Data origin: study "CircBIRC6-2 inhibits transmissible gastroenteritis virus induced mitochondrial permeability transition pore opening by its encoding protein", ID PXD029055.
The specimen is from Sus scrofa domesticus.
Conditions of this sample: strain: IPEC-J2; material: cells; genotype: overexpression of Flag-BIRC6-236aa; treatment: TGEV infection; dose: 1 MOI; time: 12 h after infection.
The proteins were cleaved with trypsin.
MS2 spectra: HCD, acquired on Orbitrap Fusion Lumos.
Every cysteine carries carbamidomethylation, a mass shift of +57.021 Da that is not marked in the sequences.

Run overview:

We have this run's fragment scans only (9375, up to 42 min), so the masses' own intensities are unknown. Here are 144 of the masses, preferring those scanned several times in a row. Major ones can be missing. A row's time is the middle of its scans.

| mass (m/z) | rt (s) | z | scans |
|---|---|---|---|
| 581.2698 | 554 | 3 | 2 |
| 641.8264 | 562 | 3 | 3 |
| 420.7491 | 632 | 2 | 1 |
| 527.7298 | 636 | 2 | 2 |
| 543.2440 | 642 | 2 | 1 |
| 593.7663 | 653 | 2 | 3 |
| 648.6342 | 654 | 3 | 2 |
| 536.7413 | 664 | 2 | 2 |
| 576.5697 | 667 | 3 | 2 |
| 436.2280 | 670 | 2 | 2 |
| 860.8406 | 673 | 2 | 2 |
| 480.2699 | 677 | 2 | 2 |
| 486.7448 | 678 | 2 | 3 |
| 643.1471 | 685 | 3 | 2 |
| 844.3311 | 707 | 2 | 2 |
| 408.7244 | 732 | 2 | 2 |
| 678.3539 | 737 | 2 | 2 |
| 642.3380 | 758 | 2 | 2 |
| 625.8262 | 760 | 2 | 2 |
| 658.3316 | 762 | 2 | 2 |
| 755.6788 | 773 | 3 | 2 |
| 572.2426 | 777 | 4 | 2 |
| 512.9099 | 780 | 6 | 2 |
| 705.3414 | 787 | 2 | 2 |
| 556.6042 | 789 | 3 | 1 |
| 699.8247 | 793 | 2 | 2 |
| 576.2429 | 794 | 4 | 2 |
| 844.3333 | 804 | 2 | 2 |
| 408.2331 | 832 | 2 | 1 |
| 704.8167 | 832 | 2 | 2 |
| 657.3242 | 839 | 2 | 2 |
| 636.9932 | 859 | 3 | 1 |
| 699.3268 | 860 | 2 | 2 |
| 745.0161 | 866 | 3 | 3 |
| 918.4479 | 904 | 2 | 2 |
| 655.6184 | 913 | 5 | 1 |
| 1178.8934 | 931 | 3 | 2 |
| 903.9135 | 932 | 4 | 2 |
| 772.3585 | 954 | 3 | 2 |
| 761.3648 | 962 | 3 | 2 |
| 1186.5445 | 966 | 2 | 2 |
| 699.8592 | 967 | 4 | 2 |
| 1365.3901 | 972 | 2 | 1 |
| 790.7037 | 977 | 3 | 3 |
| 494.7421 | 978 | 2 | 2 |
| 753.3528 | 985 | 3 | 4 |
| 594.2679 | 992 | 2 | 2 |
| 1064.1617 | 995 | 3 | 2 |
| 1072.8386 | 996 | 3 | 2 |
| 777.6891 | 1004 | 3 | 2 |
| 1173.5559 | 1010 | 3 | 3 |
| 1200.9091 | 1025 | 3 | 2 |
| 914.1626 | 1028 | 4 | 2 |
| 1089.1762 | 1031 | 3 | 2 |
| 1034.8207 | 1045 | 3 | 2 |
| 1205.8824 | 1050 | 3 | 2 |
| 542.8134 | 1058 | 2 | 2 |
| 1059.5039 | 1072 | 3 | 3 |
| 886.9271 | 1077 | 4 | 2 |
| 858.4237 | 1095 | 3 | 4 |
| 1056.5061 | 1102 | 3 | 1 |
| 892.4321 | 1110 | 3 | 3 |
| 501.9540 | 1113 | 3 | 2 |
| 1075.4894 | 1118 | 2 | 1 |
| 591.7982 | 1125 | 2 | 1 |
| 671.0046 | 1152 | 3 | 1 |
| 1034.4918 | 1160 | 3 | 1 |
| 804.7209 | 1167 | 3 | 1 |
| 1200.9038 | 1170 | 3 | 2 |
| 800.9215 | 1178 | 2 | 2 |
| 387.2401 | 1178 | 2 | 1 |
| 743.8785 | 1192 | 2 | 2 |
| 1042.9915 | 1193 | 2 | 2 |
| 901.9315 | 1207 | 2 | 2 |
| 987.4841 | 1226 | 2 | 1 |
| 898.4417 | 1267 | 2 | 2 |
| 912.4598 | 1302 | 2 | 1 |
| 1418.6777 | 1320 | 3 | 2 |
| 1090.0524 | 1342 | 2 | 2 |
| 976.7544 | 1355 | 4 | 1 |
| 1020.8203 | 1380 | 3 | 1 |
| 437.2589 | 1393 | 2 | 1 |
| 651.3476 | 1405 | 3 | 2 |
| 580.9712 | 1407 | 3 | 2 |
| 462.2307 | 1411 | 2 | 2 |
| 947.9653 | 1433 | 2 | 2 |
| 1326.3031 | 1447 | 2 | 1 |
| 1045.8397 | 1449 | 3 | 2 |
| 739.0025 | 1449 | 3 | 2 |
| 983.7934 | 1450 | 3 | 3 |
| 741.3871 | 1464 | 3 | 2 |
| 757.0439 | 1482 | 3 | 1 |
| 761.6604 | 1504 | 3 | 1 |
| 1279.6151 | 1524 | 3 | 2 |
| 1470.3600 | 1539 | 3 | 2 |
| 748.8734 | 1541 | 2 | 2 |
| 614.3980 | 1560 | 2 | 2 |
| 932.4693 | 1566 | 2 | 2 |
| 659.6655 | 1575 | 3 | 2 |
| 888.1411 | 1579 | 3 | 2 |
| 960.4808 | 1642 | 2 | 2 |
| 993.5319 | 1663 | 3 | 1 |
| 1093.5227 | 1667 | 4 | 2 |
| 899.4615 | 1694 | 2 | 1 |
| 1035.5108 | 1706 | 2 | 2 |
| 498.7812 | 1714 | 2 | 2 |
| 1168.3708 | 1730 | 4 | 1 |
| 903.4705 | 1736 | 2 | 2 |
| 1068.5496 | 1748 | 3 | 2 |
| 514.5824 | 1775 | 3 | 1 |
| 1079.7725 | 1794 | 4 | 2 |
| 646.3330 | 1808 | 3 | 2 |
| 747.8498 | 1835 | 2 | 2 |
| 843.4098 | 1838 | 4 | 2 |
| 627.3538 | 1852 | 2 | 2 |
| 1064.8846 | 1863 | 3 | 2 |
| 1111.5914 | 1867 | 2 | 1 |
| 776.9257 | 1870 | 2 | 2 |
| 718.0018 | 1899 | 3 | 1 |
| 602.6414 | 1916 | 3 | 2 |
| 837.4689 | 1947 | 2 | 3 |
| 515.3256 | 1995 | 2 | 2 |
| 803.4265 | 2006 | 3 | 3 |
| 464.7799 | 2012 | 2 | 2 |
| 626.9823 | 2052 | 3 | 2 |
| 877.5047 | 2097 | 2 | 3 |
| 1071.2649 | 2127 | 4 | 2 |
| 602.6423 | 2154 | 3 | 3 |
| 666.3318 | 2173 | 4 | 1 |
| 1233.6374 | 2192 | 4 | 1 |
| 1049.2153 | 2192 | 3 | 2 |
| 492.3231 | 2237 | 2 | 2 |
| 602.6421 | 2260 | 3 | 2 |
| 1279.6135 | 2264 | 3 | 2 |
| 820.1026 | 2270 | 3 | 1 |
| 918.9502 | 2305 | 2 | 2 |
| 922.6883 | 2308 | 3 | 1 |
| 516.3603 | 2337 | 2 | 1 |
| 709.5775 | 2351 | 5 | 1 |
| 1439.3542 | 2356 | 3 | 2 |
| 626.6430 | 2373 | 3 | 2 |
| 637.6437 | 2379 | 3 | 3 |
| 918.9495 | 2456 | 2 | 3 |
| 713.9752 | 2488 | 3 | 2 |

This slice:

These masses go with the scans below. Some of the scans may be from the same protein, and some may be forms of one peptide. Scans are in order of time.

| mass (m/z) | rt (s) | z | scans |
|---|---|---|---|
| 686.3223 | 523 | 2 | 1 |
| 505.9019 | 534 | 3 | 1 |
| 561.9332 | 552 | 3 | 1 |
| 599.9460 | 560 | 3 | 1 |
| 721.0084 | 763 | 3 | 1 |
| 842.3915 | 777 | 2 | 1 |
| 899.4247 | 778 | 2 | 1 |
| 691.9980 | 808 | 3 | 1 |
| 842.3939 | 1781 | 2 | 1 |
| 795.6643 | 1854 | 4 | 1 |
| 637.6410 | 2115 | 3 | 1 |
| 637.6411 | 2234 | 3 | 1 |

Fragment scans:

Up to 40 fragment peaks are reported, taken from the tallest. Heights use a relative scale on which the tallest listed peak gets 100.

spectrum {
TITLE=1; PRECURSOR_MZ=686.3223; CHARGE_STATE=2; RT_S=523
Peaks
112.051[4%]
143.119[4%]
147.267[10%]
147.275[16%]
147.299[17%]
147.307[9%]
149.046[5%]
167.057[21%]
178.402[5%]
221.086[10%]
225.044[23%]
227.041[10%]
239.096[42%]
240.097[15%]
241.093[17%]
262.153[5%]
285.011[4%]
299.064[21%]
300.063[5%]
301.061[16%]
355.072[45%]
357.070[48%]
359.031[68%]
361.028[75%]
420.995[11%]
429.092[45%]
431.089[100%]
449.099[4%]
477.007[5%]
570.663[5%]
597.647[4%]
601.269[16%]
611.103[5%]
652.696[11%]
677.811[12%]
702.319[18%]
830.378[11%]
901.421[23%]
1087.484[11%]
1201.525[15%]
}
Ion assignments: 262.153: y2 | 702.319: y6 | 830.378: y7 | 901.421: y8 | 1087.484: y10 | 1201.525: y11 | 601.269: y11++ | 143.119: a2 | 677.811: prec-NH3++
Suggested sequence: AVNGEAQSSHESR - strong, 90%
Source protein: Dual E2 ubiquitin-conjugating enzyme/E3 ubiquitin-protein ligase BIRC6 (A0A4X1TAP8)

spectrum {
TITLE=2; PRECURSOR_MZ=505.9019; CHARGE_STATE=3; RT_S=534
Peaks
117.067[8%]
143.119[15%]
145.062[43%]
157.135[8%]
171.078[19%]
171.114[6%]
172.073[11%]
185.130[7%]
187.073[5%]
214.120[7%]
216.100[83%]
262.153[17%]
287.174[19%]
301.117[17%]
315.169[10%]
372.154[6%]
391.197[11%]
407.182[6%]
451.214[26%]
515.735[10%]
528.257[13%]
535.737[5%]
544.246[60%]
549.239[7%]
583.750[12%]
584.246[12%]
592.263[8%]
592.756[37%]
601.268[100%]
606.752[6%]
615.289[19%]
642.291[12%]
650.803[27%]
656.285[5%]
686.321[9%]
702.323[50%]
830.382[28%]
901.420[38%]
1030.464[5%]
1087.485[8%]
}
Compared with scan 1, the neutral mass is about 144.05 Da heavier. Recurring here: scan 1's y2, y6, y7, y8, y10 and y11++.
Ion assignments: 262.153: y2 | 391.197: y3 | 528.257: y4 | 615.289: y5 | 702.323: y6 | 830.382: y7 | 901.420: y8 | 451.214: y8++ | 1030.464: y9 | 515.735: y9++ | 1087.485: y10 | 544.246: y10++ | 601.268: y11++ | 650.803: y12++ | 145.062: b2 | 216.100: b3 | 315.169: b4 | 686.321: b8 | 407.182: y7-NH3++ | 535.737: y10-NH3++ | 592.263: y11-H2O++ | 592.756: y11-NH3++ | 642.291: y12-NH3++ | 117.067: a2 | 287.174: a4 | 143.119: internal AV-CO | 171.114: internal AV | 172.073: internal NG | 187.073: internal GE | 214.120: internal VN | 301.117: internal NGE | 372.154: internal NGEA
Suggested sequence: SGAVNGEAQSSHESR - very strong, 99%
Source protein: Dual E2 ubiquitin-conjugating enzyme/E3 ubiquitin-protein ligase BIRC6 (A0A4X1TAP8)

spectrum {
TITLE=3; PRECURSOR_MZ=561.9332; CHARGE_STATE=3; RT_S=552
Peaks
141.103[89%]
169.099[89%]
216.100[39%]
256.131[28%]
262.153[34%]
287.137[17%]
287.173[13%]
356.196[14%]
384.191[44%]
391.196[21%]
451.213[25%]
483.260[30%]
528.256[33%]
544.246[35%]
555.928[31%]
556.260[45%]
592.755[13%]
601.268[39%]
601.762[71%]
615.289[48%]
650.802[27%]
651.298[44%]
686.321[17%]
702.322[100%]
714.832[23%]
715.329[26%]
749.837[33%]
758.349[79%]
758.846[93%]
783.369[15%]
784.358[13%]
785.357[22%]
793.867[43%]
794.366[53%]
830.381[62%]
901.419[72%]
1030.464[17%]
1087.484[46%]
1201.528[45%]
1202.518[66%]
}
Against scan 2, the neutral mass is about 168.09 Da heavier. Shared peaks include that scan's y7, y8, y8++, y9, y10, y10++, y11++ and y12++. Moved by the same mass: scan 2's b3 to 384.191 (b5 here), b4 to 483.260 (b6 here).
Ion assignments: 262.153: y2 | 391.196: y3 | 528.256: y4 | 615.289: y5 | 702.322: y6 | 830.381: y7 | 901.419: y8 | 451.213: y8++ | 1030.464: y9 | 1087.484: y10 | 544.246: y10++ | 1201.528: y11 | 601.268: y11++ | 650.802: y12++ | 686.321: y13++ | 714.832: y14++ | 758.349: y15++ | 793.867: y16++ | 169.099: b2 | 256.131: b3 | 384.191: b5 | 483.260: b6 | 783.369: b9 | 592.755: y11-NH3++ | 749.837: y15-NH3++ | 785.357: y16-NH3++ | 141.103: a2 | 356.196: a5 | 555.928: prec-H2O+++ | 556.260: prec-NH3+++ | 216.100: internal QS | 287.137: internal AQS | 715.329: y14++ M+1 | 758.846: y15++ M+1 | 794.366: y16++ M+1
Suggested sequence: PASGAVNGEAQSSHESR - very strong, 99%
Source protein: Dual E2 ubiquitin-conjugating enzyme/E3 ubiquitin-protein ligase BIRC6 (A0A4X1TAP8)

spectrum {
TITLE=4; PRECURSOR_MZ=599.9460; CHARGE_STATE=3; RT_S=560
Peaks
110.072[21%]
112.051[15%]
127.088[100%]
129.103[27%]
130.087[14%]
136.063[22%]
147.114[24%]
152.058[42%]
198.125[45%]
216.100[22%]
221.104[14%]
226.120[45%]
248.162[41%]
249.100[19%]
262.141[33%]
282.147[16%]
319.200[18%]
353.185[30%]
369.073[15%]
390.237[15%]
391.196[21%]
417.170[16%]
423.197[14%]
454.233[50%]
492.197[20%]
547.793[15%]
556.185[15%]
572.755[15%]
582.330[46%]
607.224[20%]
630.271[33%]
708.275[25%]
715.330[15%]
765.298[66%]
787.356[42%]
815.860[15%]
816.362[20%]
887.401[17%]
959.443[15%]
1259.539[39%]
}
Ion assignments: 391.196: y3 | 110.072: imm(H)
Suggested sequence: NPASGAVNGEAQSSHESR - very weak, 30%
Source protein: Dual E2 ubiquitin-conjugating enzyme/E3 ubiquitin-protein ligase BIRC6 (A0A4X1TAP8), if the peptide is right

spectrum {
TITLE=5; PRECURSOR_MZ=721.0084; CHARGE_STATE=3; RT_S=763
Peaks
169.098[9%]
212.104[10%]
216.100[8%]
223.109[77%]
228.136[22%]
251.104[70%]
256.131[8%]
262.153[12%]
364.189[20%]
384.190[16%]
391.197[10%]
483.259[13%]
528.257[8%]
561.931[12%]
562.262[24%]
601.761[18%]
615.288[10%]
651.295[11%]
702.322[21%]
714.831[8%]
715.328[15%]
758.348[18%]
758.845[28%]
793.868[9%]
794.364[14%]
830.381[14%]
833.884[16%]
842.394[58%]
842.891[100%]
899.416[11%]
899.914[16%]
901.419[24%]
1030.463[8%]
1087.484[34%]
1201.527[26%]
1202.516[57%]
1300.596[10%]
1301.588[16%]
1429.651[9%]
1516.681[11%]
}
Against scan 3, this peptide measures about 477.23 Da heavier. Shared peaks include scan 3's y7, y8, y9, y10, y11, y14++, y15++ and y16++.
Ion assignments: 262.153: y2 | 391.197: y3 | 528.257: y4 | 615.288: y5 | 702.322: y6 | 830.381: y7 | 901.419: y8 | 1030.463: y9 | 1087.484: y10 | 1201.527: y11 | 1300.596: y12 | 714.831: y14++ | 758.348: y15++ | 793.868: y16++ | 842.394: y17++ | 899.416: y18++ | 251.104: b2 | 364.189: b3 | 833.884: y17-NH3++ | 223.109: a2 | 715.328: prec-NH3+++ | 169.098: internal PA | 212.104: internal NP | 216.100: internal QS | 228.136: internal IN | 256.131: internal PAS | 384.190: internal PASGA | 483.259: internal PASGAV | 758.845: y15++ M+1 | 794.364: y16++ M+1 | 842.891: y17++ M+1 | 899.914: y18++ M+1
Suggested sequence: SYINPASGAVNGEAQSSHESR - very strong, 99%
Source protein: Dual E2 ubiquitin-conjugating enzyme/E3 ubiquitin-protein ligase BIRC6 (A0A4X1TAP8)

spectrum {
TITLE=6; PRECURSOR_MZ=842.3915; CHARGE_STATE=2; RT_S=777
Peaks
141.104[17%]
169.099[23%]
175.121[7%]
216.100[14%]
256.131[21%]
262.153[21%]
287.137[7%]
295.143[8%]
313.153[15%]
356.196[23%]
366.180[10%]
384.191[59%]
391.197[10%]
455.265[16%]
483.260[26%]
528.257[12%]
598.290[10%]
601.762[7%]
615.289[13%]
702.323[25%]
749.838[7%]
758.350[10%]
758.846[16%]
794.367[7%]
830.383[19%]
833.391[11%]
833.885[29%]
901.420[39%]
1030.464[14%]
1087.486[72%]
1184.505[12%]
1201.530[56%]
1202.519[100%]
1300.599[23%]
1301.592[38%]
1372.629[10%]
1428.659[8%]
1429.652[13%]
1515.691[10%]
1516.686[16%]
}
The same neutral mass as scan 3, at another charge, but 4 min later. The peaks in common include that scan's y5, y6, y7, y8, y9, y10, y11 and y15++.
Ion assignments: 175.121: y1 | 262.153: y2 | 391.197: y3 | 528.257: y4 | 615.289: y5 | 702.323: y6 | 830.383: y7 | 901.420: y8 | 1030.464: y9 | 1087.486: y10 | 1201.530: y11 | 1300.599: y12 | 1428.659: y14 | 1515.691: y15 | 758.350: y15++ | 169.099: b2 | 256.131: b3 | 313.153: b4 | 384.191: b5 | 483.260: b6 | 1184.505: y11-NH3 | 749.838: y15-NH3++ | 295.143: b4-H2O | 366.180: b5-H2O | 141.104: a2 | 356.196: a5 | 455.265: a6 | 833.391: prec-H2O++ | 833.885: prec-NH3++ | 216.100: internal QS | 287.137: internal AQS | 758.846: y15++ M+1 | 1429.652: y14 M+1 | 1516.686: y15 M+1
Suggested sequence: PASGAVNGEAQSSHESR - very strong, 99%
Source protein: Dual E2 ubiquitin-conjugating enzyme/E3 ubiquitin-protein ligase BIRC6 (A0A4X1TAP8)

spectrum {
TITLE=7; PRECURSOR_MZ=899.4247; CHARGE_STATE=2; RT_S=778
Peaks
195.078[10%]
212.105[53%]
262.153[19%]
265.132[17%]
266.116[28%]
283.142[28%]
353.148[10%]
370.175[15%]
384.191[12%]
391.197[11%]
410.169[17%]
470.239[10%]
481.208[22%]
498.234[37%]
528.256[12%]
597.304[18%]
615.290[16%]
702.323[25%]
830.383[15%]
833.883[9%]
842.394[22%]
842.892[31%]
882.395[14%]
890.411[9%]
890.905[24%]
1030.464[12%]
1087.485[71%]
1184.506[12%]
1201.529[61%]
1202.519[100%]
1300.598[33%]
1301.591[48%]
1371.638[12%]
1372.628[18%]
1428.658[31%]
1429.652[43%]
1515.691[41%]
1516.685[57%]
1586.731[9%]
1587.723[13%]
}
Compared with scan 3, the neutral mass is about 114.06 Da heavier. Shared peaks include scan 3's y3, y4, y5, y6, y7, y9, y10 and y11. Moved by the same mass: that scan's b6 to 597.304 (b7 here).
Ion assignments: 262.153: y2 | 391.197: y3 | 528.256: y4 | 615.290: y5 | 702.323: y6 | 830.383: y7 | 1030.464: y9 | 1087.485: y10 | 1201.529: y11 | 1300.598: y12 | 1371.638: y13 | 1428.658: y14 | 1515.691: y15 | 1586.731: y16 | 842.394: y17++ | 212.105: b2 | 283.142: b3 | 370.175: b4 | 498.234: b6 | 597.304: b7 | 1184.506: y11-NH3 | 833.883: y17-NH3++ | 195.078: b2-NH3 | 265.132: b3-H2O | 266.116: b3-NH3 | 353.148: b4-NH3 | 410.169: b5-NH3 | 481.208: b6-NH3 | 470.239: a6 | 890.411: prec-H2O++ | 890.905: prec-NH3++ | 384.191: internal PASGA | 842.892: y17++ M+1 | 1301.591: y12 M+1 | 1429.652: y14 M+1 | 1516.685: y15 M+1 | 1587.723: y16 M+1
Suggested sequence: NPASGAVNGEAQSSHESR - strong, 90%
Source protein: Dual E2 ubiquitin-conjugating enzyme/E3 ubiquitin-protein ligase BIRC6 (A0A4X1TAP8)

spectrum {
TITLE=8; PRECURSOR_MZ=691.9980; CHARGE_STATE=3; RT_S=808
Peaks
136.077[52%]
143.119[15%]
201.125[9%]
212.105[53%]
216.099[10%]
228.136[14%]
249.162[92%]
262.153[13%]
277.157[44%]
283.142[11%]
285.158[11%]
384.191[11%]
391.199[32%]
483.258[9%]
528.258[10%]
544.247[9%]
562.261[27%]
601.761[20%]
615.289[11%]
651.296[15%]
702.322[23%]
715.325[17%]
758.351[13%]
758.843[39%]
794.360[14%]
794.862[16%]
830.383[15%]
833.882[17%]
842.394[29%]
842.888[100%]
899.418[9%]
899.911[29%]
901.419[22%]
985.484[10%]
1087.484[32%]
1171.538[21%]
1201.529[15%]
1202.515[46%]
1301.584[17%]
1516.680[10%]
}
Against scan 5, the neutral mass is about 87.03 Da lighter. Shared peaks include that scan's y5, y6, y7, y8, y10, y11, y15++ and y18++. Shifted by that mass: that scan's b3 to 277.157 (b2 here).
Ion assignments: 262.153: y2 | 528.258: y4 | 615.289: y5 | 702.322: y6 | 830.383: y7 | 901.419: y8 | 1087.484: y10 | 544.247: y10++ | 1201.529: y11 | 758.351: y15++ | 899.418: y18++ | 277.157: b2 | 391.199: b3 | 842.394: b17++ | 833.882: b17-NH3++ | 249.162: a2 | 212.105: internal NP | 216.099: internal QS | 228.136: internal IN | 283.142: internal NPA | 285.158: internal AVN | 384.191: internal PASGA | 483.258: internal PASGAV | 136.077: imm(Y)
Suggested sequence: YINPASGAVNGEAQSSHESR - very strong, 99%
Source protein: Dual E2 ubiquitin-conjugating enzyme/E3 ubiquitin-protein ligase BIRC6 (A0A4X1TAP8)

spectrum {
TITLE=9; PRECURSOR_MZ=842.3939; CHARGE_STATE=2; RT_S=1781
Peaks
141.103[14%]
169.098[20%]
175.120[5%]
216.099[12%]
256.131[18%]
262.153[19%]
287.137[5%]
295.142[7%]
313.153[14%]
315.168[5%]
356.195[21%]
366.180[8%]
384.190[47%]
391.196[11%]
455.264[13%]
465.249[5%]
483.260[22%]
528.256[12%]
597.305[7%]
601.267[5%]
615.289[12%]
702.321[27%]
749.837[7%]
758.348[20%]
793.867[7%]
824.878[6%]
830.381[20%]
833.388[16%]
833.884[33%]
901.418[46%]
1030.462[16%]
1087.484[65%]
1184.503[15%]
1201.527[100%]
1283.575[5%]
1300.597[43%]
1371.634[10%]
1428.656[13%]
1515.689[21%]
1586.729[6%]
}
Same neutral mass as scan 3, at another charge, but 20 min later. Shared peaks include scan 3's y7, y8, y9, y10, y11, y11++, y15++ and y16++.
Ion assignments: 175.120: y1 | 262.153: y2 | 391.196: y3 | 528.256: y4 | 615.289: y5 | 702.321: y6 | 830.381: y7 | 901.418: y8 | 1030.462: y9 | 1087.484: y10 | 1201.527: y11 | 601.267: y11++ | 1300.597: y12 | 1371.634: y13 | 1428.656: y14 | 1515.689: y15 | 758.348: y15++ | 1586.729: y16 | 793.867: y16++ | 169.098: b2 | 256.131: b3 | 313.153: b4 | 384.190: b5 | 483.260: b6 | 597.305: b7 | 1184.503: y11-NH3 | 1283.575: y12-NH3 | 749.837: y15-NH3++ | 295.142: b4-H2O | 366.180: b5-H2O | 465.249: b6-H2O | 141.103: a2 | 356.195: a5 | 455.264: a6 | 833.388: prec-H2O++ | 833.884: prec-NH3++ | 216.099: internal QS | 287.137: internal AQS | 315.168: internal SGAV
Suggested sequence: PASGAVNGEAQSSHESR - very strong, 99%
Source protein: Dual E2 ubiquitin-conjugating enzyme/E3 ubiquitin-protein ligase BIRC6 (A0A4X1TAP8)

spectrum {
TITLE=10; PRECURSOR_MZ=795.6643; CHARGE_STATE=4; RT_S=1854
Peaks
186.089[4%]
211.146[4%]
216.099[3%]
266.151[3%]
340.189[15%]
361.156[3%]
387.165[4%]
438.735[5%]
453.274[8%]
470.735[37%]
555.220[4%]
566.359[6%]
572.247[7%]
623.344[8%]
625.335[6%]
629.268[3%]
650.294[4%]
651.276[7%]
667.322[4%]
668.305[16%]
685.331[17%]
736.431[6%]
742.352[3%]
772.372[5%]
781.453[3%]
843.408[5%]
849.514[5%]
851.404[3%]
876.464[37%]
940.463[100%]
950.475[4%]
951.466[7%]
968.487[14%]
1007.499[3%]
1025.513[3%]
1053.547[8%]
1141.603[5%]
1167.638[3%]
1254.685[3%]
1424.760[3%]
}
Ion assignments: 625.335: y5 | 772.372: y6 | 843.408: y7 | 940.463: y8 | 470.735: y8++ | 1053.547: y9 | 186.089: b2 | 387.165: b4 | 572.247: b6 | 685.331: b7 | 968.487: b10 | 876.464: y8-CH4SO | 438.735: y8-CH4SO++ | 555.220: b6-NH3 | 667.322: b7-H2O | 668.305: b7-NH3 | 851.404: b9-H2O | 950.475: b10-H2O | 951.466: b10-NH3 | 211.146: internal LP | 361.156: internal SCL
Suggested sequence: GQNSNALPSVLLELLSQ(+0.98)SCLIPAM(+15.99)SSYLR as its M+1 isotope - weak, 55% / GQNSNALPSVLLELLSQSCLIPAM(+15.99)SSYLR as its M+2 isotope - very weak, 35%
Either deamidation, or the instrument picked a heavier isotope.
Source protein: Dual E2 ubiquitin-conjugating enzyme/E3 ubiquitin-protein ligase BIRC6 (A0A4X1TAP8)

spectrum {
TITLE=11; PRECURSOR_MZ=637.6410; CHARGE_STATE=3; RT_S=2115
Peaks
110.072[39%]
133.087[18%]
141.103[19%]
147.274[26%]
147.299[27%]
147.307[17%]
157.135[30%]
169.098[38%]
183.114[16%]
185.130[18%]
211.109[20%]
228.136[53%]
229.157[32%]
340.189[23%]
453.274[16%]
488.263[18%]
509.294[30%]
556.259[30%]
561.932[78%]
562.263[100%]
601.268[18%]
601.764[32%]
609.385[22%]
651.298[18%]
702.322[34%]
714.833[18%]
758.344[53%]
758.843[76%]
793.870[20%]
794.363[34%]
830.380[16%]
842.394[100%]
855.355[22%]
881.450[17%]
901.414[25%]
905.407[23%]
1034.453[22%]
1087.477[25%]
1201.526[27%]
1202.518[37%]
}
Against scan 7, this peptide measures about 113.07 Da heavier. Recurring here: that scan's y6, y7, y10, y11 and y17++.
Ion assignments: 702.322: y6 | 830.380: y7 | 901.414: y8 | 1087.477: y10 | 1201.526: y11 | 601.268: y11++ | 714.833: y14++ | 758.344: y15++ | 793.870: y16++ | 842.394: y17++ | 561.932: y17+++ | 228.136: b2 | 881.450: b10 | 211.109: b2-NH3 | 110.072: imm(H) | 562.263: y17+++ M+1 | 758.843: y15++ M+1
Suggested sequence: INPASGAVNGEAQSSHESR - very strong, 99%
Source protein: Dual E2 ubiquitin-conjugating enzyme/E3 ubiquitin-protein ligase BIRC6 (A0A4X1TAP8)

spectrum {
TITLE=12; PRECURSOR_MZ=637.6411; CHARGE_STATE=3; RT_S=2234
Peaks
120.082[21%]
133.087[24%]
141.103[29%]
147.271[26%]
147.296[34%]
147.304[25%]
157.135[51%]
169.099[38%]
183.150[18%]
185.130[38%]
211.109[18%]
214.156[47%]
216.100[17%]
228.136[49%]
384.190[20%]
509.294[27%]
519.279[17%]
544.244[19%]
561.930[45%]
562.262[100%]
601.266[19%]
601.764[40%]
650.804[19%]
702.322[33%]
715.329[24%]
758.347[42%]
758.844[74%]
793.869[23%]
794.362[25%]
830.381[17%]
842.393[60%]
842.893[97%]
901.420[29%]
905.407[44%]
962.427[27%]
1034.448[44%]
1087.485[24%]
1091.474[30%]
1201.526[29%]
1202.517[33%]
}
The same precursor as scan 11, but 2 min later. Recurring here: that scan's y8, y10, y11, y11++, y15++, y16++, y17++ and y17+++.
Ion assignments: 702.322: y6 | 830.381: y7 | 901.420: y8 | 1087.485: y10 | 544.244: y10++ | 1201.526: y11 | 601.266: y11++ | 650.804: y12++ | 758.347: y15++ | 793.869: y16++ | 842.393: y17++ | 561.930: y17+++ | 228.136: b2 | 211.109: b2-NH3 | 216.100: internal ASG | 384.190: internal PASGA | 758.844: y15++ M+1 | 842.893: y17++ M+1
Suggested sequence: INPASGAVNGEAQSSHESR - very strong, 99%
Source protein: Dual E2 ubiquitin-conjugating enzyme/E3 ubiquitin-protein ligase BIRC6 (A0A4X1TAP8)

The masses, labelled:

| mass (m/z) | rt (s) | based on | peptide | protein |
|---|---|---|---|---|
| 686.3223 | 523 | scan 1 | AVNGEAQSSHESR | Dual E2 ubiquitin-conjugating enzyme/E3 ubiquitin-protein ligase BIRC6 (A0A4X1TAP8) |
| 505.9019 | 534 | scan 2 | SGAVNGEAQSSHESR | Dual E2 ubiquitin-conjugating enzyme/E3 ubiquitin-protein ligase BIRC6 (A0A4X1TAP8) |
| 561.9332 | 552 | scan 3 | PASGAVNGEAQSSHESR | Dual E2 ubiquitin-conjugating enzyme/E3 ubiquitin-protein ligase BIRC6 (A0A4X1TAP8) |
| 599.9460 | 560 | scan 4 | NPASGAVNGEAQSSHESR (only a guess) | Dual E2 ubiquitin-conjugating enzyme/E3 ubiquitin-protein ligase BIRC6 (A0A4X1TAP8), if the peptide is right |
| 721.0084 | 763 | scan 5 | SYINPASGAVNGEAQSSHESR | Dual E2 ubiquitin-conjugating enzyme/E3 ubiquitin-protein ligase BIRC6 (A0A4X1TAP8) |
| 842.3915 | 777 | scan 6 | PASGAVNGEAQSSHESR | Dual E2 ubiquitin-conjugating enzyme/E3 ubiquitin-protein ligase BIRC6 (A0A4X1TAP8) |
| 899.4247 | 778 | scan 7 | NPASGAVNGEAQSSHESR | Dual E2 ubiquitin-conjugating enzyme/E3 ubiquitin-protein ligase BIRC6 (A0A4X1TAP8) |
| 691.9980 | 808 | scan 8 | YINPASGAVNGEAQSSHESR | Dual E2 ubiquitin-conjugating enzyme/E3 ubiquitin-protein ligase BIRC6 (A0A4X1TAP8) |
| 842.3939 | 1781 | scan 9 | PASGAVNGEAQSSHESR | Dual E2 ubiquitin-conjugating enzyme/E3 ubiquitin-protein ligase BIRC6 (A0A4X1TAP8) |
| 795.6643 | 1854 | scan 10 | GQNSNALPSVLLELLSQ(+0.98)SCLIPAM(+15.99)SSYLR as its M+1 isotope (uncertain) | Dual E2 ubiquitin-conjugating enzyme/E3 ubiquitin-protein ligase BIRC6 (A0A4X1TAP8) |
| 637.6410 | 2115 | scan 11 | INPASGAVNGEAQSSHESR | Dual E2 ubiquitin-conjugating enzyme/E3 ubiquitin-protein ligase BIRC6 (A0A4X1TAP8) |
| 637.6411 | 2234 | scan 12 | INPASGAVNGEAQSSHESR | Dual E2 ubiquitin-conjugating enzyme/E3 ubiquitin-protein ligase BIRC6 (A0A4X1TAP8) |

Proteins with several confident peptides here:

- Scans 1, 2, 3, 5, 6, 7, 8, 9, 10, 11 and 12: 8 peptides of Dual E2 ubiquitin-conjugating enzyme/E3 ubiquitin-protein ligase BIRC6 (A0A4X1TAP8). These scans cover residues 4360-4409 of its 4888 residues. Scan 4 may belong here too.